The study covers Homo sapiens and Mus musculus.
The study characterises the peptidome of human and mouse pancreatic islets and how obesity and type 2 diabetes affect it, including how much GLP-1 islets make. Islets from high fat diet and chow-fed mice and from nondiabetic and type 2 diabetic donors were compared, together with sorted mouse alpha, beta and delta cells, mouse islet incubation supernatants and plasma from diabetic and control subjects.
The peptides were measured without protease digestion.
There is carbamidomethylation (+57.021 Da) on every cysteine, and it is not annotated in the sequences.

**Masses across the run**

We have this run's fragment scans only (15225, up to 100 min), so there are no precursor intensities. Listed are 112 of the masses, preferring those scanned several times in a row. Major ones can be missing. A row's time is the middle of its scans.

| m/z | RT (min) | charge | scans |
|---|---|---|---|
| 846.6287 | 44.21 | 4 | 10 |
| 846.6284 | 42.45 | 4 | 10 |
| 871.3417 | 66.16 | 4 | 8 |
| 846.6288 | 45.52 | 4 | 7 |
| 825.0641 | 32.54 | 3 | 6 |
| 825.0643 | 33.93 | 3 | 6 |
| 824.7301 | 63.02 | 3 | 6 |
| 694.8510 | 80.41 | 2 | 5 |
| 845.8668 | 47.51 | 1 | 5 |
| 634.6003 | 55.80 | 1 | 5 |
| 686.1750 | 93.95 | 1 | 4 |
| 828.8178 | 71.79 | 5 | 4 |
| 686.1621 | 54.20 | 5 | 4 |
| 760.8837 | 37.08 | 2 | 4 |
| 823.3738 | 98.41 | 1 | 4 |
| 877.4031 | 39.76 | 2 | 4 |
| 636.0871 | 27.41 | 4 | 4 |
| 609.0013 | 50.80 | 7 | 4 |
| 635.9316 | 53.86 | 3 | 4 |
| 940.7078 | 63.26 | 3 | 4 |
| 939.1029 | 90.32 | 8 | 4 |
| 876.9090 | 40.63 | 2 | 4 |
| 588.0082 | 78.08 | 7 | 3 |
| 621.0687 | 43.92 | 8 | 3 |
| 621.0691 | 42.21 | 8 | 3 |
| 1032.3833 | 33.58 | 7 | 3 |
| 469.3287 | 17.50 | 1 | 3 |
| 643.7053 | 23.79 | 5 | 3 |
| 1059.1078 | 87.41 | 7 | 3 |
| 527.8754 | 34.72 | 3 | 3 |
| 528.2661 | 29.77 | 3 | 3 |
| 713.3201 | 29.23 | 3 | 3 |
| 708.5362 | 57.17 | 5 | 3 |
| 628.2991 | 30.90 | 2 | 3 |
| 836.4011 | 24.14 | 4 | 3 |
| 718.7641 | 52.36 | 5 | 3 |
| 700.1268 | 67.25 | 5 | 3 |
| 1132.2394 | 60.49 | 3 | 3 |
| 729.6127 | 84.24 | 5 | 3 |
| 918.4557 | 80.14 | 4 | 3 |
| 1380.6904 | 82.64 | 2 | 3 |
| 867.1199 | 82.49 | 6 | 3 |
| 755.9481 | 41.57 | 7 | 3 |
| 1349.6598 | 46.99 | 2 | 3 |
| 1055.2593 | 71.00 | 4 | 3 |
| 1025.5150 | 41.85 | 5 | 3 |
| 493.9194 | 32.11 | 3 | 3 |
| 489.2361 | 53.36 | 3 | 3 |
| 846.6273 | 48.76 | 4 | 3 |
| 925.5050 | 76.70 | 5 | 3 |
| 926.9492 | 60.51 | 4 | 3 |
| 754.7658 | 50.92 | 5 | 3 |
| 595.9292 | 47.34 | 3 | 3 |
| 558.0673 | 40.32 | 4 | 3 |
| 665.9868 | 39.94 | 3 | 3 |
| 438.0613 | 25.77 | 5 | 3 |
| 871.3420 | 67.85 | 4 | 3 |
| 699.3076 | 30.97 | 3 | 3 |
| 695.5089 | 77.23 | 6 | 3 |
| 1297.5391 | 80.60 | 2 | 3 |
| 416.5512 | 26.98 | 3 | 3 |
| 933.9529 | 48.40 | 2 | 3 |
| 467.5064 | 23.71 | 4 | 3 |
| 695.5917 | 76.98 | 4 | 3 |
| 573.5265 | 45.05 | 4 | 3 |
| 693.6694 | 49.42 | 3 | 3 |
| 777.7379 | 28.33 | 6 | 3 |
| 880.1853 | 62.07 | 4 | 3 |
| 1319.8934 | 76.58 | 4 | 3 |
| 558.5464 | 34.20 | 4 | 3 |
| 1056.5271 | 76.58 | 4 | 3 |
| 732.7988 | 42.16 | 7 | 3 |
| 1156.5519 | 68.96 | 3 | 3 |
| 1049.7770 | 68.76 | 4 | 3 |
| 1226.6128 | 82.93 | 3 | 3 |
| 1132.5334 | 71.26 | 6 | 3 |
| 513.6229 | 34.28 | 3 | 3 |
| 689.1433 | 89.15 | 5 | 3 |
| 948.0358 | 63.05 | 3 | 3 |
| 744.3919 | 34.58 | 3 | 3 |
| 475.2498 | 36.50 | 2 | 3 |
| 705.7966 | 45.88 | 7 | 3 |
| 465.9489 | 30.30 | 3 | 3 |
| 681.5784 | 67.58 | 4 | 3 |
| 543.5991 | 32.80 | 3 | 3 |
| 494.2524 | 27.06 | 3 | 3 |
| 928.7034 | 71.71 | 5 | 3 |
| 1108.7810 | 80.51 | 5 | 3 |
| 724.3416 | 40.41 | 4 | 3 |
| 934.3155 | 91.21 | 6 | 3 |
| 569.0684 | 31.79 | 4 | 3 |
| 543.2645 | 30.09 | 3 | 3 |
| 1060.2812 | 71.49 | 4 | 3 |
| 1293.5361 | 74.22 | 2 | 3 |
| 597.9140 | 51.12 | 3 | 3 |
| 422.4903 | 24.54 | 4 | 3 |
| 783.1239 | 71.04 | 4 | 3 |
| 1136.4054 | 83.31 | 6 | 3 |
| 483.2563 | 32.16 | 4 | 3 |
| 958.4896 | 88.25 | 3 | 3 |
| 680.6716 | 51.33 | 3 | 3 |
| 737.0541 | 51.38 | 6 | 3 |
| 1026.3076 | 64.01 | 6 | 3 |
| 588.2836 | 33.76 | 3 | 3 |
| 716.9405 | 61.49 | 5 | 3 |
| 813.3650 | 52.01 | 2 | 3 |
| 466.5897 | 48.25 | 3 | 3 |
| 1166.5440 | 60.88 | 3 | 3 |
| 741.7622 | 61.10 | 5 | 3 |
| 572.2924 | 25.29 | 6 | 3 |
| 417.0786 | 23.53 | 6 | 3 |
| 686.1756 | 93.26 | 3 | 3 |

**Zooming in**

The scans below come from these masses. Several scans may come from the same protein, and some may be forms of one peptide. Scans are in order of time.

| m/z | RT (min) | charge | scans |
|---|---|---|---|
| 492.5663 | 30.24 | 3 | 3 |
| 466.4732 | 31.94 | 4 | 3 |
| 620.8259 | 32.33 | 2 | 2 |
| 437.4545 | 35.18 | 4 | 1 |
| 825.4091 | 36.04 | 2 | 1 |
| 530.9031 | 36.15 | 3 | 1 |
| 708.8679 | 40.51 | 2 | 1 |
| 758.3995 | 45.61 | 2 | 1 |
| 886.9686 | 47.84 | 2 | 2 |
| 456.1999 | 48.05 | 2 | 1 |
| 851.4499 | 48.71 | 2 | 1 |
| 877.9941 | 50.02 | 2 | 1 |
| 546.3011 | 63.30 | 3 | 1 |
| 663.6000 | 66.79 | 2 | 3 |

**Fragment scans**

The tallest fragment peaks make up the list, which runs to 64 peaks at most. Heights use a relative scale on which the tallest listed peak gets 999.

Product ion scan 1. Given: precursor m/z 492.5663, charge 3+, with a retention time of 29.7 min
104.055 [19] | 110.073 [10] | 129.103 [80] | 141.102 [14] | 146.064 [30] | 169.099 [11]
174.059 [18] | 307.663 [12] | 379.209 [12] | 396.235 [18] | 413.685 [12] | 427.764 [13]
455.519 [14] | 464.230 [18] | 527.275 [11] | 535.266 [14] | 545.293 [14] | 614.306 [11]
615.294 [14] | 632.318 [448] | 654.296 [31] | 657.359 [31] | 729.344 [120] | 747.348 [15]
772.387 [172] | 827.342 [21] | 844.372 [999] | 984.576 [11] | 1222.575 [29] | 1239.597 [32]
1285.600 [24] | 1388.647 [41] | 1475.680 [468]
Proposed sequence: [+42.0106]-MQRRDDPAARMS, 0.99
From: KH domain-containing, RNA-binding, signal transduction-associated protein 1 (KHDRBS1, Q07666, Homo sapiens)
Peak annotations: {"104.055": "immonium M", "141.102": "int(PA-CO)", "146.064": "a1", "169.099": "int(PA)", "174.059": "b1", "307.663": "b4²⁺", "396.235": "int(PAAR)", "413.685": "b6-H2O²⁺", "464.230": "y4", "527.275": "int(PAARM)", "535.266": "y5", "614.306": "y6-H2O", "615.294": "y6-NH3", "632.318": "y6", "729.344": "b5", "747.348": "y7", "827.342": "b6-NH3", "844.372": "b6", "1222.575": "b10-NH3", "1239.597": "b10", "1285.600": "y11-NH3", "1475.680": "parent"}

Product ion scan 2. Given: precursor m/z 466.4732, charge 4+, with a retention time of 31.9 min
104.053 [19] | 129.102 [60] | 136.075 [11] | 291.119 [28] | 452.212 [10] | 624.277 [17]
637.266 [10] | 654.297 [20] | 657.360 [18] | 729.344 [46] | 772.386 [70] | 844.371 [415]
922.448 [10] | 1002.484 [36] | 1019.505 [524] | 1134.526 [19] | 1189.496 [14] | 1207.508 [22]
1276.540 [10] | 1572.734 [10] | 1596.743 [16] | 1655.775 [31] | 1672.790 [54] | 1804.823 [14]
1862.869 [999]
Compared with scan 1, the neutral mass is about 387.19 Da heavier. The peaks in common include that scan's b5 and b6. Shifted by that mass: scan 1's y5 to 922.448 (y9 here), y6 to 1019.505 (y10 here), y7 to 1134.526 (y11 here).
Proposed sequence: [+42.0106]-MQRRDDPAARMSRSSG, 0.90
From: KH domain-containing, RNA-binding, signal transduction-associated protein 1 (KHDRBS1, Q07666, Homo sapiens)
Peak annotations: {"104.053": "immonium M", "624.277": "y6", "729.344": "b5", "772.386": "y14-H2O²⁺", "844.371": "b6", "922.448": "y9", "1002.484": "y10-NH3", "1019.505": "y10", "1134.526": "y11", "1596.743": "b13-NH3", "1672.790": "y15-NH3", "1862.869": "parent"}

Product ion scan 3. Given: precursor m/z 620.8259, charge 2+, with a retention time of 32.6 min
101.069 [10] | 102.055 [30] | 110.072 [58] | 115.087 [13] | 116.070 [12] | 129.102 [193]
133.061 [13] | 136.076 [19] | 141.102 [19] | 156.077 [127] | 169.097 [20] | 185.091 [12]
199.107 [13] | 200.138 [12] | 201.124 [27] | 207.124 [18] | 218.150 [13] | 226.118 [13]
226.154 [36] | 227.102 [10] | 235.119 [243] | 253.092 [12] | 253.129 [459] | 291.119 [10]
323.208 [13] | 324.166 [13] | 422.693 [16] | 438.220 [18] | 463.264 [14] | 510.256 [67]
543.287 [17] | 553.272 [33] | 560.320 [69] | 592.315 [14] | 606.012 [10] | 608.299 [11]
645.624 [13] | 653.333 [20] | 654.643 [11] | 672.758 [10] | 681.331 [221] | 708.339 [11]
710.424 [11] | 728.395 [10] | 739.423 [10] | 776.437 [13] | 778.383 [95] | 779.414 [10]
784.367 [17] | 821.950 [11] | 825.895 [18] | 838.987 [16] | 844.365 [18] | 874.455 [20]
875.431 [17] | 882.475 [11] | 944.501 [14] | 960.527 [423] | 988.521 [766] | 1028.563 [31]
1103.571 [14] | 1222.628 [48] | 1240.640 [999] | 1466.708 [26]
Proposed sequence: [-17.0265]-QTPSRQPPLPH, 0.95
From: KH domain-containing, RNA-binding, signal transduction-associated protein 1 (KHDRBS1, Q07666, Homo sapiens)
Peak annotations: {"110.072": "immonium H", "156.077": "y1", "185.091": "a2", "199.107": "int(TP)", "226.118": "int(QP)", "235.119": "y2-H2O", "253.129": "y2", "438.220": "b8²⁺", "463.264": "y4", "543.287": "b10²⁺", "553.272": "b5", "560.320": "y5", "653.333": "a6", "681.331": "b6", "778.383": "b7", "875.431": "b8", "960.527": "a9", "988.521": "b9", "1028.563": "y9", "1240.640": "parent"}

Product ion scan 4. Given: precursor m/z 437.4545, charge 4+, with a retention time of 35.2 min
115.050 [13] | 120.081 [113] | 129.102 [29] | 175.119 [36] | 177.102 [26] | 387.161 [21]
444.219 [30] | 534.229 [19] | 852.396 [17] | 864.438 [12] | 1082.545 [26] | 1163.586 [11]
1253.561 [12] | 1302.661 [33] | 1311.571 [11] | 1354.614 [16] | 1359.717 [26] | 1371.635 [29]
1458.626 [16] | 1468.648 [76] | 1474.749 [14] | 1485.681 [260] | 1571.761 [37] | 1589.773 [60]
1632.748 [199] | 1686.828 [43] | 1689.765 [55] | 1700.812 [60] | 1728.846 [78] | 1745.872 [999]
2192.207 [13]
Proposed sequence: GGFNTFRDRENYDR, 0.90
From: Probable ATP-dependent RNA helicase DDX5 (DDX5, P17844, Homo sapiens)
Peak annotations: {"115.050": "b2", "120.081": "immonium F", "175.119": "y1", "852.396": "y6", "1253.561": "y9-NH3", "1354.614": "y10-NH3", "1371.635": "y10", "1468.648": "y11-NH3", "1485.681": "y11", "1632.748": "y12", "1689.765": "y13"}

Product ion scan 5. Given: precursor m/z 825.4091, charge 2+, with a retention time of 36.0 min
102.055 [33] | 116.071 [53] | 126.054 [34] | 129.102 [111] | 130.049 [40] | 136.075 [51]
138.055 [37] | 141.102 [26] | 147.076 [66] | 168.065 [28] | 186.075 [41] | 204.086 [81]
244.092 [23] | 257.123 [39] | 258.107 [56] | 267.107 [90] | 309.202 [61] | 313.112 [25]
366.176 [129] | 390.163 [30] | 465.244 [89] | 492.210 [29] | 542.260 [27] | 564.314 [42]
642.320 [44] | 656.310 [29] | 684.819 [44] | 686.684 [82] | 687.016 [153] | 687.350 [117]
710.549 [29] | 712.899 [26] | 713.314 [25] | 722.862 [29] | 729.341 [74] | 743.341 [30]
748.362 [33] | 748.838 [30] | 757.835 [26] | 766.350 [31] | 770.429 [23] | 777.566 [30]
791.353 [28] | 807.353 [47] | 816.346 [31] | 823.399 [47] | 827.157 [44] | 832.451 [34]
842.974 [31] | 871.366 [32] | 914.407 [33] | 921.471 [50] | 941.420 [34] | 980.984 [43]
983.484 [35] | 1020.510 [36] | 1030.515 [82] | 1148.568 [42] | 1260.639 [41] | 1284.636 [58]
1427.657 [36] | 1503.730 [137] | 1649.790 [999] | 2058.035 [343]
Proposed sequence: [+42.0106]-SHVVVKNDPELDQQ, 0.99
From: ATP-dependent RNA helicase DDX3Y (DDX3Y, O15523, Homo sapiens)
Peak annotations: {"102.055": "a1", "130.049": "b1", "147.076": "y1", "257.123": "y2-H2O", "258.107": "y2-NH3", "267.107": "b2", "366.176": "b3", "390.163": "y3", "465.244": "b4", "564.314": "b5", "729.341": "y6", "921.471": "b8", "1260.639": "b11", "1284.636": "y11", "1503.730": "b13"}

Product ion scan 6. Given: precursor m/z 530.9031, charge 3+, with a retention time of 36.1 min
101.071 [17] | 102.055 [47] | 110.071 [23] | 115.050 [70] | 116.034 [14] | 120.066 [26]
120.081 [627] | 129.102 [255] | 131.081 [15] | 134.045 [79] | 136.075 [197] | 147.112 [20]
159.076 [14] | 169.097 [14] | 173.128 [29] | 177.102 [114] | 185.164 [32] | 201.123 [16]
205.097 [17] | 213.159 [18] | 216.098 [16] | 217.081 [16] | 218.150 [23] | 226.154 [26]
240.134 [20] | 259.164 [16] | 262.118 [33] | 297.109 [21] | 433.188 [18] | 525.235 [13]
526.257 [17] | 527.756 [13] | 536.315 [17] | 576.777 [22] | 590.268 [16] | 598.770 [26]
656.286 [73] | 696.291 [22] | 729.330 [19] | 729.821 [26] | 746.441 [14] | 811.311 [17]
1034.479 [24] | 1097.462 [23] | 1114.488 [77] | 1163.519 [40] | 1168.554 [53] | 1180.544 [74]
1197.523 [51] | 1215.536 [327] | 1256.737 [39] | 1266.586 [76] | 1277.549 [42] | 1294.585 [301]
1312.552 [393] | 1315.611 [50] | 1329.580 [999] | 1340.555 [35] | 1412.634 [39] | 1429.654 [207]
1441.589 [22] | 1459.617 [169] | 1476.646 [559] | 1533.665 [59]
Compared with scan 4, the neutral mass is about 156.10 Da lighter. Shared peaks include that scan's b2. Shifted by that mass: that scan's y6 to 696.291 (y5 here), y10 to 1215.536 (y9 here), y11 to 1329.580 (y10 here), y12 to 1476.646 (y11 here), y13 to 1533.665 (y12 here).
Proposed sequence: GGFNTFRDRENYD, 0.99
From: Probable ATP-dependent RNA helicase DDX5 (DDX5, P17844, Homo sapiens)
Peak annotations: {"102.055": "immonium E", "115.050": "b2", "116.034": "y1-H2O", "120.081": "immonium F", "134.045": "y1", "136.075": "immonium Y", "177.102": "int(GF-CO)", "205.097": "int(GF)", "216.098": "int(NT)", "262.118": "b3", "297.109": "y2", "526.257": "b9²⁺", "656.286": "y10-H2O²⁺", "696.291": "y5", "729.330": "b12²⁺", "729.821": "y11-H2O²⁺", "811.311": "y6", "1034.479": "b9-NH3", "1097.462": "y8-NH3", "1114.488": "y8", "1163.519": "b10-NH3", "1180.544": "b10", "1197.523": "y9-H2O", "1215.536": "y9", "1266.586": "a11", "1277.549": "b11-NH3", "1294.585": "b11", "1312.552": "y10-NH3", "1329.580": "y10", "1459.617": "y11-NH3", "1476.646": "y11", "1533.665": "y12"}

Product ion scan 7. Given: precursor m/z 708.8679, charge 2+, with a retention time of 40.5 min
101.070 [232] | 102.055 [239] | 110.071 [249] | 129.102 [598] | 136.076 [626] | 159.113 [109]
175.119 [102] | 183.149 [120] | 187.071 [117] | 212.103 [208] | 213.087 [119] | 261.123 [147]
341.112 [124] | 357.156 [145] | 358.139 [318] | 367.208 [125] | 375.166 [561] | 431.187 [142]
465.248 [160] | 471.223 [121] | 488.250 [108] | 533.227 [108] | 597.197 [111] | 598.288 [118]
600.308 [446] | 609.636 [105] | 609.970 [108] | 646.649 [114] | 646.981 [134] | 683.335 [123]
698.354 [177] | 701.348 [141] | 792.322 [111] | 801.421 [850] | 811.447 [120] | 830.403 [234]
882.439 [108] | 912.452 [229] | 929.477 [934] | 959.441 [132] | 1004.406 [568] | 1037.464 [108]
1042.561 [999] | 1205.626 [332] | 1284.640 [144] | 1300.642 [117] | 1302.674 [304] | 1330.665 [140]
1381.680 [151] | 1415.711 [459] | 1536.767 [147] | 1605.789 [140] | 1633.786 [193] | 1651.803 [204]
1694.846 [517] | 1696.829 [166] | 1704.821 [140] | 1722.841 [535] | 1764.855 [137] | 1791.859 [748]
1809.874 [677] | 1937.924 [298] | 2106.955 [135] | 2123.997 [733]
Proposed sequence: NPYLQGQRLDNV, 0.90
From: Neuroendocrine protein 7B2 (SCG5, P05408, Homo sapiens)
Peak annotations: {"101.070": "immonium Q", "136.076": "immonium Y", "212.103": "b2", "357.156": "b3-H2O", "358.139": "b3-NH3", "375.166": "b3", "465.248": "y8²⁺", "471.223": "b4-NH3", "488.250": "b4", "801.421": "y7", "912.452": "y8-NH3", "929.477": "y8", "1042.561": "y9", "1205.626": "y10", "1302.674": "y11"}

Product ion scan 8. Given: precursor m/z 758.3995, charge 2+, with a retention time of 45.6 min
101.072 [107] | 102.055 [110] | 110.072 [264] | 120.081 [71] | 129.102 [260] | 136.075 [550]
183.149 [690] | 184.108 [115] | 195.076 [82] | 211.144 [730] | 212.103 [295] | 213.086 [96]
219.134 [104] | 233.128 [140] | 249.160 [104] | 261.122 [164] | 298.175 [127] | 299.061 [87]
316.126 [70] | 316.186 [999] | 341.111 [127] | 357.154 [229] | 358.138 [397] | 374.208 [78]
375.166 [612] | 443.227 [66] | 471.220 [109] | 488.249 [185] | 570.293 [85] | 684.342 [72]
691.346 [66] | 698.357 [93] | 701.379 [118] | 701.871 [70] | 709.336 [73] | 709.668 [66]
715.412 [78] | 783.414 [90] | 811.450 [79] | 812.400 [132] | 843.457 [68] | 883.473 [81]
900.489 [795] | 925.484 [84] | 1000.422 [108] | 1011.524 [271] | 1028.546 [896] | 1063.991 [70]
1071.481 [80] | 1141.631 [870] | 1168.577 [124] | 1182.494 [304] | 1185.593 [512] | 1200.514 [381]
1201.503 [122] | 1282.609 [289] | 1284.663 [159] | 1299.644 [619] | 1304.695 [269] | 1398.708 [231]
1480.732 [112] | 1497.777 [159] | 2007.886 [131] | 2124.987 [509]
Against scan 7, the neutral mass is about 99.06 Da heavier. The peaks in common include scan 7's b2, b3 and b4. Moved by the same mass: scan 7's y7 to 900.489 (y8 here), y8 to 1028.546 (y9 here), y9 to 1141.631 (y10 here), y10 to 1304.695 (y11 here).
Proposed sequence: NPYLQGQRLDNVV, 0.99
From: Neuroendocrine protein 7B2 (SCG5, P05408, Homo sapiens)
Peak annotations: {"101.072": "immonium Q", "136.075": "immonium Y", "184.108": "a2", "195.076": "b2-NH3", "212.103": "b2", "233.128": "int(PY-CO)", "261.122": "int(PY)", "357.154": "b3-H2O", "358.138": "b3-NH3", "374.208": "int(PYL)", "375.166": "b3", "471.220": "b4-NH3", "488.249": "b4", "691.346": "b12-NH3²⁺", "701.379": "y12²⁺", "715.412": "y6", "900.489": "y8", "1011.524": "y9-NH3", "1028.546": "y9", "1141.631": "y10", "1168.577": "b10-NH3", "1185.593": "b10", "1282.609": "b11-NH3", "1299.644": "b11", "1304.695": "y11", "1398.708": "b12"}

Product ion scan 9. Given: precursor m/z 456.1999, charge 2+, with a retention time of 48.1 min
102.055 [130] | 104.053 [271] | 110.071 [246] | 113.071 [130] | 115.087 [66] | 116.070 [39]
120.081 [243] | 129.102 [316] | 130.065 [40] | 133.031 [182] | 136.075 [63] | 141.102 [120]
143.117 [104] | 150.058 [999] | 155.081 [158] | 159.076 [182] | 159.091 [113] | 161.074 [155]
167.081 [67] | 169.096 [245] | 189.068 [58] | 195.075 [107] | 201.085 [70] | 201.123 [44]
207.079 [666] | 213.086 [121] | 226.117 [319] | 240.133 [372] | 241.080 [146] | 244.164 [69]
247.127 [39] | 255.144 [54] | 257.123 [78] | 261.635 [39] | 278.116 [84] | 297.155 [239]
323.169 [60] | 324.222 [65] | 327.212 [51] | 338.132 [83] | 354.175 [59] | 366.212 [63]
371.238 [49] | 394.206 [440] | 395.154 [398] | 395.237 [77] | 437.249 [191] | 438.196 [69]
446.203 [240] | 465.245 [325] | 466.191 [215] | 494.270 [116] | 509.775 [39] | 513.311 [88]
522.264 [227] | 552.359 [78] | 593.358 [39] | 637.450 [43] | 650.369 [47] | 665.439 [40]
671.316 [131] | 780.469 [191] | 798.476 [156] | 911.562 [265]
Proposed sequence: [-17.0265]-QEPGAPAAGM, 0.98
From: Carboxypeptidase E (CPE, P16870, Homo sapiens)
Peak annotations: {"102.055": "immonium E", "104.053": "immonium M", "150.058": "y1", "189.068": "y2-H2O", "207.079": "y2", "213.086": "a2", "226.117": "int(PGA)", "240.133": "int(APA)", "241.080": "b2", "278.116": "y3", "297.155": "int(GAPA)", "323.169": "int(PGAP)", "338.132": "b3", "394.206": "int(PGAPA)", "395.154": "b4", "438.196": "a5", "446.203": "y5", "465.245": "int(PGAPAA)", "466.191": "b5", "671.316": "y8"}

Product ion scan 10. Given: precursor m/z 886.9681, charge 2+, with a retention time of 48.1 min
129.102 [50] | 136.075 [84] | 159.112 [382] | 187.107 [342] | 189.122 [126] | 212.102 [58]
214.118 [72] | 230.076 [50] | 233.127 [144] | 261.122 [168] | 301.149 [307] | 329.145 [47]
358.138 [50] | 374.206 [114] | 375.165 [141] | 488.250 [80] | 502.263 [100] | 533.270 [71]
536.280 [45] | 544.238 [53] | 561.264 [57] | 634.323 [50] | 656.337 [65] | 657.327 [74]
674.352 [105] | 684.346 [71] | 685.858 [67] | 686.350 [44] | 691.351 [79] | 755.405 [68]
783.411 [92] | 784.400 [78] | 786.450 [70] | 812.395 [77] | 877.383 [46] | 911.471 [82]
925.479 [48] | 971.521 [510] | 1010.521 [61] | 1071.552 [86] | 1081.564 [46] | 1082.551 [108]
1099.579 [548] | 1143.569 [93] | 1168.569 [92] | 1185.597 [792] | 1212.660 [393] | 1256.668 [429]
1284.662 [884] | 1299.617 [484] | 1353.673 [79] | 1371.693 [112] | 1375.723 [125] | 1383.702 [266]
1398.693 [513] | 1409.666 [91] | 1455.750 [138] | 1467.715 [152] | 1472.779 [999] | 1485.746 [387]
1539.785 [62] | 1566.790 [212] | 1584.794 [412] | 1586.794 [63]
Proposed sequence: SVNPYLQGQRLDNVVA, 0.99
From: Neuroendocrine protein 7B2 (SCG5, P05408, Homo sapiens)
Peak annotations: {"136.075": "immonium Y", "159.112": "a2", "187.107": "b2", "189.122": "y2", "212.102": "int(NP)", "214.118": "int(VN)", "230.076": "int(DN)", "233.127": "int(PY-CO)", "261.122": "int(PY)", "301.149": "b3", "329.145": "int(DNV)", "374.206": "int(PYL)", "375.165": "int(NPY)", "488.250": "int(NPYL)", "502.263": "int(PYLQ)", "533.270": "a5", "544.238": "b5-NH3", "561.264": "b5", "656.337": "b6-H2O", "657.327": "b6-NH3", "674.352": "b6", "686.350": "b12²⁺", "784.400": "b7-H2O", "971.521": "y9", "1081.564": "y10-H2O", "1082.551": "y10-NH3", "1099.579": "y10", "1212.660": "y11", "1256.668": "b11", "1353.673": "b12-H2O", "1371.693": "b12", "1375.723": "y12", "1455.750": "y13-NH3", "1467.715": "b13-H2O", "1472.779": "y13", "1485.746": "b13", "1566.790": "b14-H2O", "1584.794": "b14"}

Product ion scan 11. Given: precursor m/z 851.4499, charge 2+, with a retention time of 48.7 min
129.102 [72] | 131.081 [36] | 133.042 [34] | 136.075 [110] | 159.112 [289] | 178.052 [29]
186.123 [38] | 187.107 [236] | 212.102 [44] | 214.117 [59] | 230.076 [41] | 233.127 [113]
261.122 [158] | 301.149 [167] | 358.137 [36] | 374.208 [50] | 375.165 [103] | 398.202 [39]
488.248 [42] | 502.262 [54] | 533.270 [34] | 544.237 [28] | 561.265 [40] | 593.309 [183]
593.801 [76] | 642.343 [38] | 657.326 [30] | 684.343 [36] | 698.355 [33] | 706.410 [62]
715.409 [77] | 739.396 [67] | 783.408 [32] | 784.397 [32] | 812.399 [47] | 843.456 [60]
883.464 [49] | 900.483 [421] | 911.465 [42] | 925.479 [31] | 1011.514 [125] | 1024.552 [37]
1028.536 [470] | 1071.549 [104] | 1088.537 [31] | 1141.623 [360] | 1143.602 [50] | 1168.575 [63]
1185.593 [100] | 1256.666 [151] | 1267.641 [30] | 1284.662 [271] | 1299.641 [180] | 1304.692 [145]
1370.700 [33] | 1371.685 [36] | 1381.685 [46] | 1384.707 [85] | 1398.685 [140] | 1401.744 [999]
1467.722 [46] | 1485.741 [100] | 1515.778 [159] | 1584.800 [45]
Relative to scan 10, this peptide measures about 71.04 Da lighter. Recurring here: that scan's b2, b3, b5, b11, b12, b13 and b14. Moved by the same mass: that scan's y9 to 900.483 (y8 here), y10 to 1028.536 (y9 here), y11 to 1141.623 (y10 here), y12 to 1304.692 (y11 here), y13 to 1401.744 (y12 here).
Proposed sequence: SVNPYLQGQRLDNVV, 0.99
From: Neuroendocrine protein 7B2 (SCG5, P05408, Homo sapiens)
Peak annotations: {"136.075": "immonium Y", "159.112": "a2", "186.123": "int(VN-CO)", "187.107": "b2", "212.102": "int(NP)", "214.117": "int(VN)", "230.076": "int(DN)", "233.127": "int(PY-CO)", "261.122": "int(PY)", "301.149": "b3", "374.208": "int(PYL)", "375.165": "int(NPY)", "398.202": "b4", "488.248": "int(NPYL)", "502.262": "int(PYLQ)", "533.270": "a5", "544.237": "b5-NH3", "561.265": "b5", "657.326": "b6-NH3", "715.409": "y6", "784.397": "b7-H2O", "843.456": "y7", "883.464": "y8-NH3", "900.483": "y8", "1011.514": "y9-NH3", "1028.536": "y9", "1141.623": "y10", "1143.602": "b10", "1256.666": "b11", "1304.692": "y11", "1371.685": "b12", "1384.707": "y12-NH3", "1401.744": "y12", "1467.722": "b13-H2O", "1485.741": "b13", "1515.778": "y13", "1584.800": "b14"}

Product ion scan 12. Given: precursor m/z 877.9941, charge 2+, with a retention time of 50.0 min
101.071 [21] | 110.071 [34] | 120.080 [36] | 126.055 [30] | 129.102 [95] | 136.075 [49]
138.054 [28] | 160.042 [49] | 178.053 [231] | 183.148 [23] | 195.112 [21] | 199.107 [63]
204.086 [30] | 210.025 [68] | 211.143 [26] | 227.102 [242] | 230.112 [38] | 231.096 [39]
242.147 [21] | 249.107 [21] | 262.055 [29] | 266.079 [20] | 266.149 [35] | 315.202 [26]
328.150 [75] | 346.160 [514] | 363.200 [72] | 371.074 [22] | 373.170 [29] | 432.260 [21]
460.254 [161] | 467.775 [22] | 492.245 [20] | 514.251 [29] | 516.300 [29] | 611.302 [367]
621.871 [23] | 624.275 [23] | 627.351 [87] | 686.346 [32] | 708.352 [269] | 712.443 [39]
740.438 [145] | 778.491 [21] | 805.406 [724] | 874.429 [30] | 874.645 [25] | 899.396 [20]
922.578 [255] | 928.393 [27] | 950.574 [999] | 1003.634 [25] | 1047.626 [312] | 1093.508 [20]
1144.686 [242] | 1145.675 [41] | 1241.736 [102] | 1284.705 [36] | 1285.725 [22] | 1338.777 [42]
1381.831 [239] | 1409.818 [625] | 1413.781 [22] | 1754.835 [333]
Proposed sequence: TAGIQRIPLPPPPAPET, 0.99
From: KH domain-containing, RNA-binding, signal transduction-associated protein 1 (KHDRBS1, Q07666, Homo sapiens)
Peak annotations: {"101.071": "immonium Q", "183.148": "int(IP-CO)", "195.112": "int(PP)", "199.107": "int(PE-CO)", "211.143": "int(IP)", "227.102": "int(PE)", "230.112": "b3", "231.096": "y2-H2O", "242.147": "int(IQ)", "249.107": "y2", "266.149": "int(PPA)", "328.150": "y3-H2O", "346.160": "y3", "363.200": "int(PPPA)", "460.254": "int(PPPPA)", "492.245": "int(PPAPE)", "514.251": "y5", "611.302": "y6", "627.351": "b6", "708.352": "y7", "712.443": "a7", "740.438": "b7", "805.406": "y8", "922.578": "a9", "950.574": "b9", "1047.626": "b10", "1144.686": "b11", "1241.736": "b12", "1338.777": "b13", "1381.831": "a14", "1409.818": "b14"}

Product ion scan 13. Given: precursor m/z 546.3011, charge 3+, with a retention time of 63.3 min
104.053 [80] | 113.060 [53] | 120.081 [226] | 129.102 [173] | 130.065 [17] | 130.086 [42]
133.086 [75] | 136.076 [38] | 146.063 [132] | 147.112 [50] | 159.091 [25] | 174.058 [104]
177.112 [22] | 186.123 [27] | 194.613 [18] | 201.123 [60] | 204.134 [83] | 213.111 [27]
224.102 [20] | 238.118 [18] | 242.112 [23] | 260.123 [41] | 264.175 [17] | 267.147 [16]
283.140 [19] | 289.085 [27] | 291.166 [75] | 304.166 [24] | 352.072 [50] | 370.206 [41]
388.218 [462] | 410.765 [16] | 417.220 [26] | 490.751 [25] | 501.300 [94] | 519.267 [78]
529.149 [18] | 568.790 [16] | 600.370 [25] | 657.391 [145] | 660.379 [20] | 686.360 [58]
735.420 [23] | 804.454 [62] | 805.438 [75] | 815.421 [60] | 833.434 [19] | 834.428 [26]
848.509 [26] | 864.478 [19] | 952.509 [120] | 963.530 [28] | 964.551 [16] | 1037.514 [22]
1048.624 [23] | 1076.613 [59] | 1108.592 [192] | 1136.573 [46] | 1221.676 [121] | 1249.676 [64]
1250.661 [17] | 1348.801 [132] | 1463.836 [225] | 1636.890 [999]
Proposed sequence: [+42.0106]-MDIRKFFGVIPSGK, 0.99
From: Replication factor C subunit 1 (RFC1, P35251, Homo sapiens)
Peak annotations: {"104.053": "immonium M", "120.081": "immonium F", "129.102": "y1-H2O", "130.086": "y1-NH3", "146.063": "a1", "147.112": "y1", "174.058": "b1", "186.123": "y2-H2O", "194.613": "y4²⁺", "204.134": "y2", "224.102": "int(PSG-H2O)", "242.112": "int(PSG)", "289.085": "b2", "291.166": "y3", "304.166": "int(FGV)", "370.206": "y4-H2O", "388.218": "y4", "417.220": "b6²⁺", "490.751": "b7²⁺", "501.300": "y5", "519.267": "b8²⁺", "568.790": "b9²⁺", "600.370": "y6", "657.391": "y7", "686.360": "b5", "804.454": "y8", "805.438": "a6", "815.421": "b6-H2O", "833.434": "b6", "1037.514": "b8", "1108.592": "a9", "1136.573": "b9", "1221.676": "a10", "1249.676": "b10", "1348.801": "y12", "1463.836": "y13", "1636.890": "parent"}

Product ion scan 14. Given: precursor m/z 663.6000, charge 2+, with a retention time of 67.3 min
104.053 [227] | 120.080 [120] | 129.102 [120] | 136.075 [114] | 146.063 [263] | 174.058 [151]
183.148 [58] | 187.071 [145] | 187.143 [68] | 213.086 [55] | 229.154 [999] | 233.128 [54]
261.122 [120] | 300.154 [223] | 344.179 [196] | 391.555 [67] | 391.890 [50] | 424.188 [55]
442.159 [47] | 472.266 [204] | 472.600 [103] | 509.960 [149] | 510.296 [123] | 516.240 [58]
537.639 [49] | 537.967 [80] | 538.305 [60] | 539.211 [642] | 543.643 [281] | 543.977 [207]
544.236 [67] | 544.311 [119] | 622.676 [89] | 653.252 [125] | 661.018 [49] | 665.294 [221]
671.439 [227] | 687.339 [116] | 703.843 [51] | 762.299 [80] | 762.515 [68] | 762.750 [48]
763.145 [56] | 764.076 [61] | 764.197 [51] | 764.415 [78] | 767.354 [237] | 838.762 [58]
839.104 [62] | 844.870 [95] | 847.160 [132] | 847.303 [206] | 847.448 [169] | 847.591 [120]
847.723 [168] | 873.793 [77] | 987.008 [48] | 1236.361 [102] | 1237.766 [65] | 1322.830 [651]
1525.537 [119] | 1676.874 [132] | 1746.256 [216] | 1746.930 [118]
Proposed sequence: no reliable match

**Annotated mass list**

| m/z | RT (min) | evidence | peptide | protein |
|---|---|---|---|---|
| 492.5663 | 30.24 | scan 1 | [+42.0106]-MQRRDDPAARMS | KHDRBS1 |
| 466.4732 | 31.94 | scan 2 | [+42.0106]-MQRRDDPAARMSRSSG | KHDRBS1 |
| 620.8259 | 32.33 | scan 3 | [-17.0265]-QTPSRQPPLPH | KHDRBS1 |
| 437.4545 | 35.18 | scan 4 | GGFNTFRDRENYDR | DDX5 |
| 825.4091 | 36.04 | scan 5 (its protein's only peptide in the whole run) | [+42.0106]-SHVVVKNDPELDQQ | DDX3Y (rests on one peptide) |
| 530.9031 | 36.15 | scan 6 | GGFNTFRDRENYD | DDX5 |
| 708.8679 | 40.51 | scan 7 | NPYLQGQRLDNV | SCG5 |
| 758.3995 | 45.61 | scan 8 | NPYLQGQRLDNVV | SCG5 |
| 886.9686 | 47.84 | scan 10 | SVNPYLQGQRLDNVVA | SCG5 |
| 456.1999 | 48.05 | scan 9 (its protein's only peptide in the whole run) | [-17.0265]-QEPGAPAAGM | CPE (rests on one peptide) |
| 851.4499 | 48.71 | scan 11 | SVNPYLQGQRLDNVV | SCG5 |
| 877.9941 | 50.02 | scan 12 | TAGIQRIPLPPPPAPET | KHDRBS1 |
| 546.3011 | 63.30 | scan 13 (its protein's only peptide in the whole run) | [+42.0106]-MDIRKFFGVIPSGK | RFC1 (rests on one peptide) |
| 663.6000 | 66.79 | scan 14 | unknown | - |

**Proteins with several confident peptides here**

- Scans 1, 2, 3 and 12: 4 peptides of KH domain-containing, RNA-binding, signal transduction-associated protein 1 (KHDRBS1, Q07666, Homo sapiens). These scans cover residues 1-16, 32-42 and 349-365 of its 443 residues.
- Scans 4 and 6: 2 peptides of Probable ATP-dependent RNA helicase DDX5 (DDX5, P17844, Homo sapiens). These scans cover residues 503-516 of its 614 residues.
- Scans 7, 8, 10 and 11: 4 peptides of Neuroendocrine protein 7B2 (SCG5, P05408, Homo sapiens). These scans cover residues 182-197 of its 212 residues.